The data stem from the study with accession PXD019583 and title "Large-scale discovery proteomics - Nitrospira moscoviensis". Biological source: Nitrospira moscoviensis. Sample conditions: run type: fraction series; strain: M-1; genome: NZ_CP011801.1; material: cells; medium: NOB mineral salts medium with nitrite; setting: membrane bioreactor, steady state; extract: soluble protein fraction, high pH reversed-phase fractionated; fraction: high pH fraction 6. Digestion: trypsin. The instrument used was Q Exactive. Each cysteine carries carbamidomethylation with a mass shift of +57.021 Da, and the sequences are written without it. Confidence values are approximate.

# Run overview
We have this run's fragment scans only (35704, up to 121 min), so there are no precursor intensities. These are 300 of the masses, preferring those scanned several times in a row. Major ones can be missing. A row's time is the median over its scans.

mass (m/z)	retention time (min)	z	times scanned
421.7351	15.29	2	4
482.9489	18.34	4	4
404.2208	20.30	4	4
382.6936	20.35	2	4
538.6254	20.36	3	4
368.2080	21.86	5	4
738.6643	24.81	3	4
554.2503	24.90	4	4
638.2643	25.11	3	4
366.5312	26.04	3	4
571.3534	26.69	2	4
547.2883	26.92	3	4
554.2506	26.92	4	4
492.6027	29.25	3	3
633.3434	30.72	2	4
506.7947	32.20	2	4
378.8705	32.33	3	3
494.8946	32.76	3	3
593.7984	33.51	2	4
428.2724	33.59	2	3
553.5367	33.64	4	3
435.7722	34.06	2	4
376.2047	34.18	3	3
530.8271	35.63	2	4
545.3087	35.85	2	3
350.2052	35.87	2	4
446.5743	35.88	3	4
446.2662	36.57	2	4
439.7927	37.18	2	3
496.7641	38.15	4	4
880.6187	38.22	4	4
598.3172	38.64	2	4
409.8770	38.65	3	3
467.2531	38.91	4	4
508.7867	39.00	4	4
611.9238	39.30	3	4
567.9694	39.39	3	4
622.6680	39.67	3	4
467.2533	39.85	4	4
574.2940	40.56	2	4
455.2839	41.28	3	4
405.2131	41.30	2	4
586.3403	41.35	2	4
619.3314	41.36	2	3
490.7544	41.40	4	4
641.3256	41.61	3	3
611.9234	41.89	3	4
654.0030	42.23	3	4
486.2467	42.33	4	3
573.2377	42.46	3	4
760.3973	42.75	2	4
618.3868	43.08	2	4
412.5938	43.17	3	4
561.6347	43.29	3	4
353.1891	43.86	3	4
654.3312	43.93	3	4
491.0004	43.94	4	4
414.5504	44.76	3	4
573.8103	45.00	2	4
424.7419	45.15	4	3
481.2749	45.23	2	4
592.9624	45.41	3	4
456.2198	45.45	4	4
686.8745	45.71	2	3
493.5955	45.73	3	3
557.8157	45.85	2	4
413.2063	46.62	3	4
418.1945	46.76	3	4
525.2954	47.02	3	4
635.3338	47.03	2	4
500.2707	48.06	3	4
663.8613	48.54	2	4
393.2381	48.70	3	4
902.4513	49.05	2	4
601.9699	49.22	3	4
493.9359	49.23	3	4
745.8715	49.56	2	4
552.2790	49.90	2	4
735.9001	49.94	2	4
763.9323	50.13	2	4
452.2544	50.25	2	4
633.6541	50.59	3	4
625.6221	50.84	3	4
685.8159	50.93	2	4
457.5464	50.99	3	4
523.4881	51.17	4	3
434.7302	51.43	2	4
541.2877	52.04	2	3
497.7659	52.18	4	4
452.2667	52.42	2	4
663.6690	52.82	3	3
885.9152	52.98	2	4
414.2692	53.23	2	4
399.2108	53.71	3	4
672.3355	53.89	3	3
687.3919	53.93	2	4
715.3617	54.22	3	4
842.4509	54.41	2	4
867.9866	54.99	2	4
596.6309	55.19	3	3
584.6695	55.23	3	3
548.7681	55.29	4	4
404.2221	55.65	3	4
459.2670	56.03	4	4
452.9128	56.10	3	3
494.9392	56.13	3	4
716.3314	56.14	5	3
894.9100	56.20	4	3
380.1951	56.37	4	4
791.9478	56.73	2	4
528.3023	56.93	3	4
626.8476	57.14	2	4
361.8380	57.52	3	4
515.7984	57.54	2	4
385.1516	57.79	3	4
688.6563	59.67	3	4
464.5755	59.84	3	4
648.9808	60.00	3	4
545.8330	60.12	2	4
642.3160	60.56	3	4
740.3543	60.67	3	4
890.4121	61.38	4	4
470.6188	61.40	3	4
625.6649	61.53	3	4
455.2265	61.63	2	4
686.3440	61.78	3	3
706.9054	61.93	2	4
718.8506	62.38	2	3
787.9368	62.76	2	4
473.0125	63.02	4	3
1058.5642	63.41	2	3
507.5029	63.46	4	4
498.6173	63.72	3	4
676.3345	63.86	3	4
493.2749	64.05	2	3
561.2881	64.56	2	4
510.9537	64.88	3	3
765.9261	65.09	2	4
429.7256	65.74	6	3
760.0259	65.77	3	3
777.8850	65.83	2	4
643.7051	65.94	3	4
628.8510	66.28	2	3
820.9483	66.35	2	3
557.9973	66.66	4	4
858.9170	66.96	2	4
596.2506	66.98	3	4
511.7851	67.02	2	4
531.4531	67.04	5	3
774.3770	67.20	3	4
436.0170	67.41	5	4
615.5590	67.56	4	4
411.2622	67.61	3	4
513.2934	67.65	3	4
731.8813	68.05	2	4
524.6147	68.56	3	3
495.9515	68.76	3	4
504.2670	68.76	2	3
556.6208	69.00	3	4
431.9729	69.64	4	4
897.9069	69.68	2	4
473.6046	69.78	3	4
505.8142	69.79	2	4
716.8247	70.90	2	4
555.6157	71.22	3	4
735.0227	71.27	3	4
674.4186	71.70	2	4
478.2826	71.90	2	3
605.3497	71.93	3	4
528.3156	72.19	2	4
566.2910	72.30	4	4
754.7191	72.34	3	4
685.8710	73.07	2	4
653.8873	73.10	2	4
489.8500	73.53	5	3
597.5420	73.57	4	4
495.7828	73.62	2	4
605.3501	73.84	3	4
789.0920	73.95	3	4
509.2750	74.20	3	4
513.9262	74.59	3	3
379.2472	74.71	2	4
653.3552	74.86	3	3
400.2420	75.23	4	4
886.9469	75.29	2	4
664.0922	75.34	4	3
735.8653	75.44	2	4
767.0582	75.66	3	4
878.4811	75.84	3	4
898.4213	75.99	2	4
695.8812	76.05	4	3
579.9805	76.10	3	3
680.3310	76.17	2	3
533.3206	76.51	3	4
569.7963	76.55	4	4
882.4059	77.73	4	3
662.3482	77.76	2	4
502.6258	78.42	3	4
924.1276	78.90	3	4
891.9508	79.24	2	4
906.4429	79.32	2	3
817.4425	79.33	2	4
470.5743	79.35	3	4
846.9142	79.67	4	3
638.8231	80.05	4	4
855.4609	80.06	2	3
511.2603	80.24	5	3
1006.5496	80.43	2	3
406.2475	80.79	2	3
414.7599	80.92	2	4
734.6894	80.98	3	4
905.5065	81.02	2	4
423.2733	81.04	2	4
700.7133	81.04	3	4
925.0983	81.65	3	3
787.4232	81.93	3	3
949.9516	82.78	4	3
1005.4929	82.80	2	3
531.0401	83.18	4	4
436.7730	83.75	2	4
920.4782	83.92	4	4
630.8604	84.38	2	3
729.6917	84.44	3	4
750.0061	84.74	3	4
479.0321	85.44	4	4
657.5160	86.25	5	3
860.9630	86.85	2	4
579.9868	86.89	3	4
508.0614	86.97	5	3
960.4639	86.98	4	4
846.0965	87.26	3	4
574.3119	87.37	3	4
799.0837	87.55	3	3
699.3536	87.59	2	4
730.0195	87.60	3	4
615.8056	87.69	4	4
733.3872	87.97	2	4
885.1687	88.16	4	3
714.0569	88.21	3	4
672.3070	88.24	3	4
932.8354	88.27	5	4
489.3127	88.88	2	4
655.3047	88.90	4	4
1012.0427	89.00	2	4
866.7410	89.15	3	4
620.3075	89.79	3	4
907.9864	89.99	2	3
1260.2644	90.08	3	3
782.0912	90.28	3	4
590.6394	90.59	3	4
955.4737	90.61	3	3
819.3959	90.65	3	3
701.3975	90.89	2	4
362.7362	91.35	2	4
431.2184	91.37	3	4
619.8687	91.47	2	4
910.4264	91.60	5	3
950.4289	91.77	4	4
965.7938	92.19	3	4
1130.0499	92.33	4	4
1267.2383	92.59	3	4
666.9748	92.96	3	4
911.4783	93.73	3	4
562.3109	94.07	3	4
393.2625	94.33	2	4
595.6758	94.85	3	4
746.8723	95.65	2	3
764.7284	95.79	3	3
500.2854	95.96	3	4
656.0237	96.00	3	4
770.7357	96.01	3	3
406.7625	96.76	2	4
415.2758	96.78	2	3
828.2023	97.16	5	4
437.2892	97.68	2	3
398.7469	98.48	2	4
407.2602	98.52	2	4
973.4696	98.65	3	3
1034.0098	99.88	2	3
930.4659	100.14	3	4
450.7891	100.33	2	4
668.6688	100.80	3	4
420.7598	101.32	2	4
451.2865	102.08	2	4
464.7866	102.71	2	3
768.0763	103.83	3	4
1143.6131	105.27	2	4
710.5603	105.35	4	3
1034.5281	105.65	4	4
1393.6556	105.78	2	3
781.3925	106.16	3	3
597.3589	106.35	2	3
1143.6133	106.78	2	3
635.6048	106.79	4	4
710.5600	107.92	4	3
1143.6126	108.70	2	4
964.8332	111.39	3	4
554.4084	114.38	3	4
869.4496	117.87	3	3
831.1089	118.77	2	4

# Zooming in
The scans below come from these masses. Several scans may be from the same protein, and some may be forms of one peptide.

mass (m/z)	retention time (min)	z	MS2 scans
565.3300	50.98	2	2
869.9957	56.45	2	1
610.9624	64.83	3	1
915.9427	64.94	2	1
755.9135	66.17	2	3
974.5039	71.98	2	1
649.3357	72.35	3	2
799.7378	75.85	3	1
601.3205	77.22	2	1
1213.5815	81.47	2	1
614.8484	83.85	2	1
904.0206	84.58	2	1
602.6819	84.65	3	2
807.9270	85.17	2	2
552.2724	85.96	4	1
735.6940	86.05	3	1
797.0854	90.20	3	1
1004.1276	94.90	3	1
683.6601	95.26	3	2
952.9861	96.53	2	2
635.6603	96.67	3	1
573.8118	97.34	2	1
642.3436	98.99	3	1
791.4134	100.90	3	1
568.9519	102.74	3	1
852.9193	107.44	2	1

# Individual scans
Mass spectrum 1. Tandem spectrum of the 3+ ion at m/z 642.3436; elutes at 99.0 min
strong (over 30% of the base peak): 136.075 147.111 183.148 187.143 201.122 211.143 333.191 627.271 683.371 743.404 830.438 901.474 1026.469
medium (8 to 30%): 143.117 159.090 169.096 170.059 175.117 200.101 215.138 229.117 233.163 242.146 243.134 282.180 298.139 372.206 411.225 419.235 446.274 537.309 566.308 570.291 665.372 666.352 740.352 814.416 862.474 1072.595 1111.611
Suggested sequence: AGAQELLMPIASPAELWK (very strong, 99%)
From: Proline--tRNA ligase (proS, A0A0K2GAC6)
Peaks accounted for:
* 147.11 = y1
* 159.09 = imm W
* 200.10 = b3
* 282.18 = internal PIA
* 298.14 = internal PAE
* 333.19 = y2
* 372.21 = y6²⁺
* 411.23 = internal PAEL
* 446.27 = y3
* 570.29 = b6
* 683.37 = b7
* 743.40 = y6
* 814.42 = b8
* 830.44 = y7
* 901.47 = y8
* 1111.61 = y10

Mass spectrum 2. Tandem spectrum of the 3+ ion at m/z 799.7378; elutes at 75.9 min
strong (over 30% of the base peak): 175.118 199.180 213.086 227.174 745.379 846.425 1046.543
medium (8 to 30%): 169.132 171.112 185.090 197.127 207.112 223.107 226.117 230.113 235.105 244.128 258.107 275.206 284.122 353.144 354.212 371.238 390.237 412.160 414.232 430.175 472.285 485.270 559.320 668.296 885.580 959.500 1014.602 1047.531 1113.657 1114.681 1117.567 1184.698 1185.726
Suggested sequence: LIYAANFQTQEASLTGESTPVR as its M+1 isotope (strong, 95%)
From: Calcium-transporting ATPase (yloB, A0A0K2GI47)
Peaks accounted for:
* 169.13 = internal PV-CO
* 175.12 = y1
* 197.13 = internal PV
* 199.18 = a2
* 207.11 = internal YA-CO
* 227.17 = b2
* 230.11 = internal QT
* 235.11 = internal YA
* 258.11 = internal QE
* 354.21 = y3-NH3
* 371.24 = y3
* 390.24 = b3
* 472.29 = y4
* 559.32 = y5
* 745.38 = y7
* 846.43 = y8
* 959.50 = y9
* 1046.54 = y10
* 1117.57 = y11

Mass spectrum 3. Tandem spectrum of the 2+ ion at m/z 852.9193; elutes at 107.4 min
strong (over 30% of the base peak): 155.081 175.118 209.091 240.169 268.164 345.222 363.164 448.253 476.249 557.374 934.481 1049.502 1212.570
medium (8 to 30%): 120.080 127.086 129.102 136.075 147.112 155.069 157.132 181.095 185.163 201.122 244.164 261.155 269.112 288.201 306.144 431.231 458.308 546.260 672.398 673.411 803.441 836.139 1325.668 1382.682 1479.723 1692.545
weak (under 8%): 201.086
Suggested sequence: QPPGLYDMMDVLGLR (very strong, 99%)
From: 4-hydroxy-tetrahydrodipicolinate reductase (dapB, A0A0K2G7A9)
Peaks accounted for:
* 127.09 = internal PG-CO
* 136.08 = imm Y
* 155.08 = internal PG
* 175.12 = y1
* 209.09 = b2-NH3
* 268.16 = internal PGL
* 288.20 = y2
* 306.14 = b3-NH3
* 345.22 = y3
* 363.16 = b4-NH3
* 458.31 = y4
* 476.25 = b5-NH3
* 557.37 = y5
* 672.40 = y6
* 803.44 = y7
* 934.48 = y8
* 1049.50 = y9
* 1212.57 = y10
* 1325.67 = y11
* 1382.68 = y12
* 1479.72 = y13

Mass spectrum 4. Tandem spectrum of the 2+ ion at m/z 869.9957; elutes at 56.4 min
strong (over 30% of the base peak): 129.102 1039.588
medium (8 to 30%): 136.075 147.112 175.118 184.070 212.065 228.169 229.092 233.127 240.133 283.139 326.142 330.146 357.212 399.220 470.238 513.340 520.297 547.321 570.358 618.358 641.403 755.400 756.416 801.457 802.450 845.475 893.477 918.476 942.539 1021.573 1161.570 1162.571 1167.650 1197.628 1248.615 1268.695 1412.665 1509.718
Suggested sequence: VKELTGAPPGFAGPVGLK as its M+1 isotope (very strong, 99%)
From: Proline--tRNA ligase (proS, A0A0K2GAC6)
Peaks accounted for:
* 129.10 = y1-H2O
* 147.11 = y1
* 228.17 = b2
* 357.21 = b3
* 470.24 = internal PPGFA
* 513.34 = y5
* 520.30 = y11²⁺
* 570.36 = y6
* 641.40 = y7
* 845.48 = y9
* 942.54 = y10
* 1039.59 = y11
* 1167.65 = y13
* 1268.70 = y14

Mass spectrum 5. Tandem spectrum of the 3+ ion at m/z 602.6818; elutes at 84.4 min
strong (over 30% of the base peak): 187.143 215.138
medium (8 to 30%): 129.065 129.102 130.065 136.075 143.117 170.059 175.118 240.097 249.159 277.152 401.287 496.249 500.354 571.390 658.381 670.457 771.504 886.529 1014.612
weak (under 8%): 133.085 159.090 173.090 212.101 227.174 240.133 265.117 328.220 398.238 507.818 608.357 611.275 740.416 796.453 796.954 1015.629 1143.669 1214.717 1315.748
Suggested sequence: TLLYTAEKDTVAVLIR (very strong, 99%)
From: Proline--tRNA ligase (proS, A0A0K2GAC6)
Peaks accounted for:
* 136.08 = imm Y
* 173.09 = internal TA
* 175.12 = y1
* 187.14 = a2
* 215.14 = b2
* 227.17 = internal LL
* 249.16 = internal LY-CO
* 265.12 = internal YT
* 277.15 = internal LY
* 328.22 = b3
* 401.29 = y3
* 500.35 = y4
* 507.82 = y9²⁺
* 571.39 = y5
* 658.38 = y12²⁺
* 670.46 = y6
* 771.50 = y7
* 796.45 = y14²⁺
* 796.95 = y14²⁺ iso1
* 886.53 = y8
* 1014.61 = y9
* 1143.67 = y10
* 1214.72 = y11
* 1315.75 = y12

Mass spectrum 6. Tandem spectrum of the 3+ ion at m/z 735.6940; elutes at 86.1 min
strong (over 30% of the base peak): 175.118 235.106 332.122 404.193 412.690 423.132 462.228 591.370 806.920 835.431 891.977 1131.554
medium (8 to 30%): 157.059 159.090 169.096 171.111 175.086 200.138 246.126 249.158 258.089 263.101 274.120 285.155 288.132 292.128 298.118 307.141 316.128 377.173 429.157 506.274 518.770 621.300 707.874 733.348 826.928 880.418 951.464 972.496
Suggested sequence: DFCLGPTHEEVITDLFRR (strong, 90%)
From: Proline--tRNA ligase (proS, A0A0K2GAC6)
Peaks accounted for:
* 171.11 = internal LG
* 175.12 = y1
* 235.11 = a2
* 246.13 = internal CL-CO
* 263.10 = b2
* 274.12 = internal CL
* 423.13 = b3
* 591.37 = y4
* 707.87 = y11²⁺
* 806.92 = y13²⁺
* 826.93 = y14-NH3²⁺
* 835.43 = y14²⁺
* 891.98 = y15²⁺

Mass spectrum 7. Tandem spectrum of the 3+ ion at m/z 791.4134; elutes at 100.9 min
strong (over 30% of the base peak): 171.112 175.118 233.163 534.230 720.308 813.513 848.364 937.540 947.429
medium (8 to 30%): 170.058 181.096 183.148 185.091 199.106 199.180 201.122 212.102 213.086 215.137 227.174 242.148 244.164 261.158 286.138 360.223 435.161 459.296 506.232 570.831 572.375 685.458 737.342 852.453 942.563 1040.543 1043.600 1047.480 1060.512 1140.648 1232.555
Suggested sequence: [Gln->pyro-Glu]-QEHGVWQVIGDPTEGALLVAAAK (very strong, 99%)
From: Calcium-transporting ATPase (yloB, A0A0K2GI47)
Peaks accounted for:
* 171.11 = internal IG
* 181.10 = internal PT-H2O
* 199.11 = internal PT
* 199.18 = internal LL-CO
* 201.12 = y2-NH3
* 213.09 = a2
* 227.17 = internal LL
* 242.15 = internal GAL
* 286.14 = internal IGD
* 360.22 = y4
* 435.16 = b4
* 459.30 = y5
* 506.23 = a5
* 534.23 = b5
* 570.83 = y12²⁺
* 572.38 = y6
* 685.46 = y7
* 720.31 = b6
* 813.51 = y9
* 848.36 = b7
* 942.56 = y10
* 947.43 = b8
* 1043.60 = y11
* 1060.51 = b9
* 1140.65 = y12
* 1232.56 = b11

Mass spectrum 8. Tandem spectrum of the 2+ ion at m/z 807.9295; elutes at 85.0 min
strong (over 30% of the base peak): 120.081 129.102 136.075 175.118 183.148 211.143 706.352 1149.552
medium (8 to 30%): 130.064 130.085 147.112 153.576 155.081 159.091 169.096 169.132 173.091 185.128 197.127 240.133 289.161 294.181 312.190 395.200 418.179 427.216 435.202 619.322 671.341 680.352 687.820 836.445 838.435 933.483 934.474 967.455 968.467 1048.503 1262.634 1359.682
Suggested sequence: VGVPITDNLSALMER (very strong, 99%)
From: 4-hydroxy-tetrahydrodipicolinate reductase (dapB, A0A0K2G7A9)
Peaks accounted for:
* 129.10 = a2
* 175.12 = y1
* 294.18 = internal PIT-H2O
* 312.19 = internal PIT
* 418.18 = y3-NH3
* 427.22 = internal PITD
* 435.20 = y3
* 619.32 = y5
* 671.34 = y12-H2O²⁺
* 680.35 = y12²⁺
* 706.35 = y6
* 933.48 = y8
* 1048.50 = y9
* 1149.55 = y10
* 1262.63 = y11
* 1359.68 = y12

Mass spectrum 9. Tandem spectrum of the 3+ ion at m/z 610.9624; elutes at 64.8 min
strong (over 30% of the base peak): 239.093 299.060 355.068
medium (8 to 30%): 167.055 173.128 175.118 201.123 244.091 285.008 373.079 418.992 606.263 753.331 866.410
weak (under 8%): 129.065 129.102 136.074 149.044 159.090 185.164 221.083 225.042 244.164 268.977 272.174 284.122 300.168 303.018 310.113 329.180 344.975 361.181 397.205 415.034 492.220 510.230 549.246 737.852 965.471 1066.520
Suggested sequence: AGDIVGDHTVLFGGMGER (very strong, 99%)
From: 4-hydroxy-tetrahydrodipicolinate reductase (dapB, A0A0K2G7A9)
Peaks accounted for:
* 129.07 = b2
* 175.12 = y1
* 244.09 = b3
* 310.11 = internal GDH
* 361.18 = y3
* 492.22 = y4
* 549.25 = y5
* 606.26 = y6
* 737.85 = y14²⁺
* 753.33 = y7
* 965.47 = b10
* 1066.52 = y10

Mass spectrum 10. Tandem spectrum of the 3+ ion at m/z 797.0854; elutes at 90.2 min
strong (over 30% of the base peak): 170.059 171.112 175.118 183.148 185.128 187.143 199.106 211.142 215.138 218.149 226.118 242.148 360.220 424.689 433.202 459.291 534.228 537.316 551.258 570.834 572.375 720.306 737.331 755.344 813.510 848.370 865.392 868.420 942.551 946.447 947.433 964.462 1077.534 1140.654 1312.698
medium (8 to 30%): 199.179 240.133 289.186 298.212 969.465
Compared with scan 7, the neutral mass is about 17.02 Da heavier. The peaks in common include scan 7's y4, y5, y6, y9, y10, y12 and y12²⁺. Moved by the same mass: scan 7's b5 to 551.26, b6 to 737.33, b7 to 865.39, b8 to 964.46, b9 to 1077.53.
Suggested sequence: QEHGVWQVIGDPTEGALLVAAAK (very strong, 99%)
From: Calcium-transporting ATPase (yloB, A0A0K2GI47)
Peaks accounted for:
* 171.11 = internal IG
* 185.13 = internal AL
* 199.11 = internal PT
* 218.15 = y2
* 242.15 = internal GAL
* 289.19 = y3
* 298.21 = internal ALL
* 360.22 = y4
* 424.69 = b7-NH3²⁺
* 433.20 = b7²⁺
* 459.29 = y5
* 534.23 = b5-NH3
* 551.26 = b5
* 570.83 = y12²⁺
* 572.38 = y6
* 720.31 = b6-NH3
* 737.33 = b6
* 813.51 = y9
* 848.37 = b7-NH3
* 865.39 = b7
* 942.55 = y10
* 946.45 = b8-H2O
* 947.43 = b8-NH3
* 964.46 = b8
* 1077.53 = b9
* 1140.65 = y12
* 1312.70 = y14

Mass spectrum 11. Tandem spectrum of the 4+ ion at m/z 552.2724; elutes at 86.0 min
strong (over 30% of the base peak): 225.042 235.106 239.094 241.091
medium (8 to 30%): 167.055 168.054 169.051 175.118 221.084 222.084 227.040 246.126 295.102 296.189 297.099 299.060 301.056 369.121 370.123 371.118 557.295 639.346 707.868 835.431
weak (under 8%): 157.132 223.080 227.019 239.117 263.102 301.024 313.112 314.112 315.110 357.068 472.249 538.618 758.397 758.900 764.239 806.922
Suggested sequence: DFCLGPTHEEVITDLFRR as its M+1 isotope (strong, 90%)
From: Proline--tRNA ligase (proS, A0A0K2GAC6)
Peaks accounted for:
* 175.12 = y1
* 235.11 = a2
* 263.10 = b2
* 296.19 = y4²⁺
* 472.25 = y11³⁺
* 557.30 = y14³⁺
* 639.35 = y10²⁺
* 707.87 = y11²⁺
* 758.40 = y12²⁺
* 758.90 = y12²⁺ iso1
* 806.92 = y13²⁺
* 835.43 = y14²⁺

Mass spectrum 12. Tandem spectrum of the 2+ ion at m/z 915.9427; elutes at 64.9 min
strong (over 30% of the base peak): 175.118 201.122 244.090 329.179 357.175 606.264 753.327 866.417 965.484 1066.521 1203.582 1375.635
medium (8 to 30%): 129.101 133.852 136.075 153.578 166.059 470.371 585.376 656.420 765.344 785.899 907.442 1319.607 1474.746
The same neutral mass as scan 9, in a different charge state and at about the same time. Recurring here: scan 9's b3, y1, y6, y7 and y10.
Suggested sequence: AGDIVGDHTVLFGGMGER (very strong, 99%)
From: 4-hydroxy-tetrahydrodipicolinate reductase (dapB, A0A0K2G7A9)
Peaks accounted for:
* 175.12 = y1
* 201.12 = internal TV
* 244.09 = b3
* 329.18 = a4
* 357.18 = b4
* 606.26 = y6
* 753.33 = y7
* 765.34 = b8
* 785.90 = y15-NH3²⁺
* 866.42 = y8
* 907.44 = parent-NH3²⁺
* 965.48 = y9
* 1066.52 = y10
* 1203.58 = y11
* 1375.64 = y13

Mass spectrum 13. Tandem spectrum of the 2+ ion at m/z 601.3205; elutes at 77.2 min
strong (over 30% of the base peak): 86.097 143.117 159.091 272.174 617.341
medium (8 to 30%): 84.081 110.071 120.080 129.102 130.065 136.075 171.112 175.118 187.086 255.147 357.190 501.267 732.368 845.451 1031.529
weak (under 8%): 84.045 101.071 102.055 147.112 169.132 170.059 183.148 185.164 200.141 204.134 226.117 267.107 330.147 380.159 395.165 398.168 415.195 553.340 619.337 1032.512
Suggested sequence: AVWIDPMTLR (very strong, 99%)
From: 3-dehydroquinate synthase (aroB, A0A0K2G9M9)
Peaks accounted for:
* 86.10 = imm L/I
* 143.12 = a2
* 159.09 = imm W
* 171.11 = b2
* 175.12 = y1
* 330.15 = internal PMT
* 357.19 = b3
* 415.20 = internal WID
* 617.34 = y5
* 732.37 = y6
* 845.45 = y7
* 1031.53 = y8

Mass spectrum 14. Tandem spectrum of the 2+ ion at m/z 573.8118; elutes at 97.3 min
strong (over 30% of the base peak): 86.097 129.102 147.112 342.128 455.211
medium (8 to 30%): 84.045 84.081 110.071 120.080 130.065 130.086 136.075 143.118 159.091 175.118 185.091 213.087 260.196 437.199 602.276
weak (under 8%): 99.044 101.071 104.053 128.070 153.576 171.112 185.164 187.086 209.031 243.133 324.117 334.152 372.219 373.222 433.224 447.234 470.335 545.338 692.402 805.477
Suggested sequence: no peptide assigned

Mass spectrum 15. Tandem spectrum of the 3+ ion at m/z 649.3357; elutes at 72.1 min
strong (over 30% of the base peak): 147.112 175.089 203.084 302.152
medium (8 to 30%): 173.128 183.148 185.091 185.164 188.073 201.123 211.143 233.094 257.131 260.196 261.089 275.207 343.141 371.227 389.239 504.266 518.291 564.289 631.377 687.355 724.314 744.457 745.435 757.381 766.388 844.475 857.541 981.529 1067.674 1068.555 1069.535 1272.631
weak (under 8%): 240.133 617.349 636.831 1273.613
Suggested sequence: AMVIGTTGFSHVQLDELK (very strong, 99%)
From: 4-hydroxy-tetrahydrodipicolinate reductase (dapB, A0A0K2G7A9)
Peaks accounted for:
* 147.11 = y1
* 175.09 = a2
* 203.08 = b2
* 260.20 = y2
* 302.15 = b3
* 371.23 = y3-H2O
* 389.24 = y3
* 504.27 = y4
* 617.35 = y5
* 636.83 = y11²⁺
* 687.36 = y12²⁺
* 757.38 = y14-H2O²⁺
* 766.39 = y14²⁺
* 844.48 = y7
* 981.53 = y8
* 1068.56 = y9

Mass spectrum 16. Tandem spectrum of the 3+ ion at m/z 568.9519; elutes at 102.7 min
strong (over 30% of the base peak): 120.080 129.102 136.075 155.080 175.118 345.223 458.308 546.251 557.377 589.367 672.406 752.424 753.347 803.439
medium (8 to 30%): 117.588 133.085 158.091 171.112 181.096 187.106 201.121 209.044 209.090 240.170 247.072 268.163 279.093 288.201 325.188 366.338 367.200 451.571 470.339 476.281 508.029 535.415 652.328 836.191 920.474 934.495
The same neutral mass as scan 3, in a different charge state, but 5 min earlier. The peaks in common include that scan's y1, y2, y3, y4, y5, y6, y7 and y8.
Suggested sequence: QPPGLYDMMDVLGLR (very strong, 99%)
From: 4-hydroxy-tetrahydrodipicolinate reductase (dapB, A0A0K2G7A9)
Peaks accounted for:
* 136.08 = imm Y
* 155.08 = internal PG
* 158.09 = y1-NH3
* 171.11 = internal GL
* 175.12 = y1
* 209.09 = b2-NH3
* 247.07 = internal DM
* 268.16 = internal PGL
* 288.20 = y2
* 345.22 = y3
* 458.31 = y4
* 546.25 = internal PGLYD
* 557.38 = y5
* 672.41 = y6
* 753.35 = b7-H2O
* 803.44 = y7
* 934.50 = y8

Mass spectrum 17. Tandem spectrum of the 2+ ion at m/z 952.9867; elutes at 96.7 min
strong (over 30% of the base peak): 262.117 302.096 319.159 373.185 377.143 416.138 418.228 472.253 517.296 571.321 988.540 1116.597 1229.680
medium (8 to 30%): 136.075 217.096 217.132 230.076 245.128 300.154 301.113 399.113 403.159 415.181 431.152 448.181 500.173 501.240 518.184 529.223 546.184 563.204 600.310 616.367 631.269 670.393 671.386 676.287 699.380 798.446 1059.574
Suggested sequence: FNDADLIGAPFQVVVGDK (very strong, 99%)
From: Proline--tRNA ligase (proS, A0A0K2GAC6)
Peaks accounted for:
* 217.13 = internal PF-CO
* 230.08 = internal ND
* 245.13 = internal PF
* 262.12 = b2
* 300.15 = internal ADL
* 301.11 = internal NDA
* 302.10 = internal DAD
* 319.16 = y3
* 373.19 = internal PFQ
* 377.14 = b3
* 415.18 = internal DADL
* 416.14 = internal NDAD
* 418.23 = y4
* 431.15 = b4-NH3
* 448.18 = b4
* 472.25 = internal PFQV
* 517.30 = y5
* 546.18 = b5-NH3
* 563.20 = b5
* 571.32 = internal PFQVV
* 616.37 = y6
* 670.39 = internal PFQVVV
* 676.29 = b6
* 988.54 = y9
* 1059.57 = y10
* 1116.60 = y11
* 1229.68 = y12

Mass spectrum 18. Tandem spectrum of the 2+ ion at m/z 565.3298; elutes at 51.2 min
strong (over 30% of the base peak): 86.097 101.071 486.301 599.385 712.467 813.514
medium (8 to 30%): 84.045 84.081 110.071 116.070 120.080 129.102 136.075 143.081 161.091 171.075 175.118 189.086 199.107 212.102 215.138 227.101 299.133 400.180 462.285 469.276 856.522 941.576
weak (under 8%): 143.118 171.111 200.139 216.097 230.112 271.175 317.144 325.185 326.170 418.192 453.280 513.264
Suggested sequence: TSQTLIPTLR (very strong, 99%)
From: Proline--tRNA ligase (proS, A0A0K2GAC6)
Peaks accounted for:
* 84.05 = imm Q-NH3
* 86.10 = imm L/I
* 101.07 = imm Q
* 161.09 = a2
* 171.08 = b2-H2O
* 171.11 = internal PT-CO
* 175.12 = y1
* 189.09 = b2
* 199.11 = internal PT
* 212.10 = internal QT-H2O
* 215.14 = internal TL
* 216.10 = internal SQ
* 230.11 = internal QT
* 271.18 = y2-NH3
* 299.13 = b3-H2O
* 317.14 = b3
* 400.18 = b4-H2O
* 418.19 = b4
* 462.29 = y8-H2O²⁺
* 469.28 = y4-NH3
* 486.30 = y4
* 513.26 = b5-H2O
* 599.39 = y5
* 712.47 = y6
* 813.51 = y7
* 941.58 = y8

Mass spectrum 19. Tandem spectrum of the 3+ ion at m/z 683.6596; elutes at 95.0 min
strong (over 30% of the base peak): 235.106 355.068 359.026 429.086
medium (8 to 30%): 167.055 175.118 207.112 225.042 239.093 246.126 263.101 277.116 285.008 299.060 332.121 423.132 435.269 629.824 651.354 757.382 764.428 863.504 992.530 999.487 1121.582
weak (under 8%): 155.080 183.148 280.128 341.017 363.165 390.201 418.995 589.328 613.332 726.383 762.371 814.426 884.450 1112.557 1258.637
Relative to scan 6, this peptide measures about 156.10 Da lighter. Recurring here: scan 6's b2, b3 and y1. Shifted by that mass, divided by the ion's charge: scan 6's y4 to 435.27 (y3 here), y11²⁺ to 629.82 (y10²⁺ here), y14²⁺ to 757.38 (y13²⁺ here).
Suggested sequence: DFCLGPTHEEVITDLFR (very strong, 99%)
From: Proline--tRNA ligase (proS, A0A0K2GAC6)
Peaks accounted for:
* 175.12 = y1
* 235.11 = a2
* 263.10 = b2
* 423.13 = b3
* 435.27 = y3
* 629.82 = y10²⁺
* 757.38 = y13²⁺
* 764.43 = y6
* 863.50 = y7
* 992.53 = y8
* 1121.58 = y9
* 1258.64 = y10
Probably mixed in: YAQALFELLDSAHIEATR (3+), giving b3 363.17, y5 589.33, y6 726.38, y8 884.45, y9 999.49

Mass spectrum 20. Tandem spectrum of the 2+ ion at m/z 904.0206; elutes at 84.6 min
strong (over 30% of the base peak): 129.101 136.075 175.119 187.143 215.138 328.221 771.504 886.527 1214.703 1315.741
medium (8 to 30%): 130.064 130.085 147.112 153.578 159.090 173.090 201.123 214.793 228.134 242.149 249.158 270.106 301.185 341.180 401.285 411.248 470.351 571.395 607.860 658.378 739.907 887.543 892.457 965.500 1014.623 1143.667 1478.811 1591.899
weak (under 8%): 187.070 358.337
Suggested sequence: TLLYTAEKDTVAVLIR as its M+1 isotope (very strong, 99%)
From: Proline--tRNA ligase (proS, A0A0K2GAC6)
Peaks accounted for:
* 136.08 = imm Y
* 173.09 = internal TA
* 175.12 = y1
* 187.14 = a2
* 201.12 = internal TV
* 215.14 = b2
* 328.22 = b3
* 401.29 = y3
* 571.40 = y5
* 607.86 = y11²⁺
* 658.38 = y12²⁺
* 739.91 = y13²⁺
* 771.50 = y7
* 886.53 = y8
* 1014.62 = y9
* 1143.67 = y10
* 1214.70 = y11
* 1315.74 = y12
* 1478.81 = y13
* 1591.90 = y14

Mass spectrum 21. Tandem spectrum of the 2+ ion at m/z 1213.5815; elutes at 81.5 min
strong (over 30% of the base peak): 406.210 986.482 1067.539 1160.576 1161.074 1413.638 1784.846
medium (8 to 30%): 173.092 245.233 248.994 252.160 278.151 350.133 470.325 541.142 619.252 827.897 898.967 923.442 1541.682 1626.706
Suggested sequence: no peptide assigned

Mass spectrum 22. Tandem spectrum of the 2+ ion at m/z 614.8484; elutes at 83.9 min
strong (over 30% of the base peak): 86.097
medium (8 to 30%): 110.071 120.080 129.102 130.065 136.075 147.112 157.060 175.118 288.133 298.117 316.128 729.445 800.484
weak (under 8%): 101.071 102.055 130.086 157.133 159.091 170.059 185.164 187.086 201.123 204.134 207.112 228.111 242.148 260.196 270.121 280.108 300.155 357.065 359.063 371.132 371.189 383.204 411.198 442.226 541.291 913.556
Suggested sequence: EWIAGLAEVIK (very strong, 99%)
From: 3-dehydroquinate synthase (aroB, A0A0K2G9M9)
Peaks accounted for:
* 86.10 = imm L/I
* 102.06 = a1
* 129.10 = y1-H2O
* 130.09 = y1-NH3
* 147.11 = y1
* 159.09 = imm W
* 242.15 = internal IAG
* 260.20 = y2
* 288.13 = a2
* 298.12 = b2-H2O
* 300.16 = internal AEV
* 316.13 = b2
* 371.19 = internal GLAE
* 411.20 = b3-H2O
* 729.45 = y7
* 800.48 = y8

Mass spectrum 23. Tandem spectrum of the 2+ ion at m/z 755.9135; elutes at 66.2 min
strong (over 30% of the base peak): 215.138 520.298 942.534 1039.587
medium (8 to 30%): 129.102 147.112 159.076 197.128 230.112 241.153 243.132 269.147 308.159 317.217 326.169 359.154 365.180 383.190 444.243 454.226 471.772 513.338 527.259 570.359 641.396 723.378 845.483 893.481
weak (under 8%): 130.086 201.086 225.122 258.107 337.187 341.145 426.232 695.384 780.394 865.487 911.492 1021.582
Suggested sequence: ELTGAPPGFAGPVGLK (very strong, 99%)
From: Proline--tRNA ligase (proS, A0A0K2GAC6)
Peaks accounted for:
* 129.10 = y1-H2O
* 130.09 = y1-NH3
* 147.11 = y1
* 159.08 = internal TG
* 197.13 = internal PV
* 215.14 = a2
* 225.12 = b2-H2O
* 230.11 = internal TGA
* 243.13 = b2
* 317.22 = y3
* 326.17 = b3-H2O
* 383.19 = b4-H2O
* 454.23 = b5-H2O
* 471.77 = y10²⁺
* 513.34 = y5
* 520.30 = y11²⁺
* 527.26 = internal PPGFAG
* 570.36 = y6
* 641.40 = y7
* 845.48 = y9
* 942.53 = y10
* 1039.59 = y11

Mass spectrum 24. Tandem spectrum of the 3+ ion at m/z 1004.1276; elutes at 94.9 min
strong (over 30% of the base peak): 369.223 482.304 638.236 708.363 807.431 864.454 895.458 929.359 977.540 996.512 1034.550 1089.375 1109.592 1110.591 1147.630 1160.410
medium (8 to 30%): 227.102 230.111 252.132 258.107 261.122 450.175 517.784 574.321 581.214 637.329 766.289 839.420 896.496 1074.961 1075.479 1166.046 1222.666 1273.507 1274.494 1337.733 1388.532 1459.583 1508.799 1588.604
Suggested sequence: SLIHGEAVGIGLFQEADLACYQGMCDR (very strong, 99%)
From: 3-dehydroquinate synthase (aroB, A0A0K2G9M9)
Peaks accounted for:
* 230.11 = internal QE-CO
* 258.11 = internal QE
* 450.18 = y3
* 517.78 = b11²⁺
* 574.32 = b12²⁺
* 581.21 = y4
* 637.33 = b6
* 638.24 = y5
* 708.36 = b7
* 766.29 = y6
* 807.43 = b8
* 864.45 = b9
* 929.36 = y7
* 977.54 = b10
* 1034.55 = b11
* 1089.38 = y8
* 1147.63 = b12
* 1160.41 = y9
* 1273.51 = y10
* 1388.53 = y11
* 1459.58 = y12
* 1588.60 = y13

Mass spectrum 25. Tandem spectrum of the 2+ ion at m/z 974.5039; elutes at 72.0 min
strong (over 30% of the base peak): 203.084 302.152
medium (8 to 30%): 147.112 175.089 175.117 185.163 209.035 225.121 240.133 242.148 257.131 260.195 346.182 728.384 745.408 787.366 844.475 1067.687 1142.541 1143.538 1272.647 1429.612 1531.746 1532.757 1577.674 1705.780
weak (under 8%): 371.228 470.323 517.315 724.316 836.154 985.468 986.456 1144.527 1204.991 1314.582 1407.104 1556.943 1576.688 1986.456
Suggested sequence: AMVIGTTGFSHVQLDELK as its M+2 isotope (strong, 90%)
From: 4-hydroxy-tetrahydrodipicolinate reductase (dapB, A0A0K2G7A9)
Peaks accounted for:
* 147.11 = y1
* 175.09 = a2
* 203.08 = b2
* 242.15 = internal QL
* 260.20 = y2
* 302.15 = b3
* 371.23 = y3-H2O
* 728.38 = y6-NH3
* 745.41 = y6
* 844.48 = y7
* 1272.65 = y11
* 1531.75 = y14
* 1532.76 = y14 iso1

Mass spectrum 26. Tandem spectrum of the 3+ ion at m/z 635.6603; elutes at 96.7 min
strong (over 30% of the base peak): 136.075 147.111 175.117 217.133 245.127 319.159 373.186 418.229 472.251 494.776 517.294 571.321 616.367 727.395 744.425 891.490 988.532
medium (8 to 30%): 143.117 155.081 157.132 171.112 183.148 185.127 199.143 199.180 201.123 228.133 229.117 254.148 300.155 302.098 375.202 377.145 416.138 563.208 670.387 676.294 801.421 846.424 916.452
The same neutral mass as scan 17, at another charge and at about the same time. The peaks in common include scan 17's b3, b5, b6, y3, y4, y5, y6 and y9.
Suggested sequence: FNDADLIGAPFQVVVGDK (very strong, 99%)
From: Proline--tRNA ligase (proS, A0A0K2GAC6)
Peaks accounted for:
* 143.12 = internal IG-CO
* 147.11 = y1
* 171.11 = internal IG
* 199.14 = internal VV
* 201.12 = internal DL-CO
* 217.13 = internal PF-CO
* 228.13 = internal QV
* 229.12 = internal DL
* 245.13 = internal PF
* 300.16 = internal ADL
* 302.10 = internal DAD
* 319.16 = y3
* 373.19 = internal PFQ
* 375.20 = internal FQV
* 377.15 = b3
* 416.14 = internal NDAD
* 418.23 = y4
* 472.25 = internal PFQV
* 494.78 = y9²⁺
* 517.29 = y5
* 563.21 = b5
* 571.32 = internal PFQVV
* 616.37 = y6
* 670.39 = internal PFQVVV
* 676.29 = b6
* 727.40 = y7-NH3
* 744.43 = y7
* 891.49 = y8
* 988.53 = y9

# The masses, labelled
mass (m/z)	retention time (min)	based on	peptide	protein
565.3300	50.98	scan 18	TSQTLIPTLR	proS
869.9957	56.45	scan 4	VKELTGAPPGFAGPVGLK as its M+1 isotope	proS
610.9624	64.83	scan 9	AGDIVGDHTVLFGGMGER	dapB
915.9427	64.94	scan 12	AGDIVGDHTVLFGGMGER	dapB
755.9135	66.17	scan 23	ELTGAPPGFAGPVGLK	proS
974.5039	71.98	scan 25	AMVIGTTGFSHVQLDELK as its M+2 isotope	dapB
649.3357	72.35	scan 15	AMVIGTTGFSHVQLDELK	dapB
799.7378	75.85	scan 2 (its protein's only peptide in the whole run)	LIYAANFQTQEASLTGESTPVR as its M+1 isotope	yloB (rests on one peptide)
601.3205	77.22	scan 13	AVWIDPMTLR	aroB
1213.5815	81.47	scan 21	unknown	-
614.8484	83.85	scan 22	EWIAGLAEVIK	aroB
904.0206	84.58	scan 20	TLLYTAEKDTVAVLIR as its M+1 isotope	proS
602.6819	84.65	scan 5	TLLYTAEKDTVAVLIR	proS
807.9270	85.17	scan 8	VGVPITDNLSALMER	dapB
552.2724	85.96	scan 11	DFCLGPTHEEVITDLFRR as its M+1 isotope	proS
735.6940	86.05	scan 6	DFCLGPTHEEVITDLFRR	proS
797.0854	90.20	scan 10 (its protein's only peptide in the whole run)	QEHGVWQVIGDPTEGALLVAAAK	yloB (rests on one peptide)
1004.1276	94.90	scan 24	SLIHGEAVGIGLFQEADLACYQGMCDR	aroB
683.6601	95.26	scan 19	DFCLGPTHEEVITDLFR	proS
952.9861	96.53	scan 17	FNDADLIGAPFQVVVGDK	proS
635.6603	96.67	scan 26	FNDADLIGAPFQVVVGDK	proS
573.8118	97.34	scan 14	unknown	-
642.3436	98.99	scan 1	AGAQELLMPIASPAELWK	proS
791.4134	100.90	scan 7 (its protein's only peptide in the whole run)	[Gln->pyro-Glu]-QEHGVWQVIGDPTEGALLVAAAK	yloB (rests on one peptide)
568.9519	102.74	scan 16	QPPGLYDMMDVLGLR	dapB
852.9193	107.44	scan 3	QPPGLYDMMDVLGLR	dapB

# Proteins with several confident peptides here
- Scans 1, 4, 5, 6, 11, 17, 18, 19, 20, 23 and 26: 8 peptides of Proline--tRNA ligase (proS, A0A0K2GAC6). These scans cover residues 3-12, 64-81, 103-120, 280-295, 322-339 and 513-530 of its 567 residues.
- Scans 2, 7 and 10: 2 peptides of Calcium-transporting ATPase (yloB, A0A0K2GI47). These scans cover residues 163-184 and 421-443 of its 924 residues.
- Scans 3, 8, 9, 12, 15, 16 and 25: 4 peptides of 4-hydroxy-tetrahydrodipicolinate reductase (dapB, A0A0K2G7A9). These scans cover residues 54-68, 94-111, 209-226 and 253-267 of its 267 residues.
- Scans 13, 22 and 24: 3 peptides of 3-dehydroquinate synthase (aroB, A0A0K2G9M9). These scans cover residues 166-175, 181-191 and 265-291 of its 376 residues.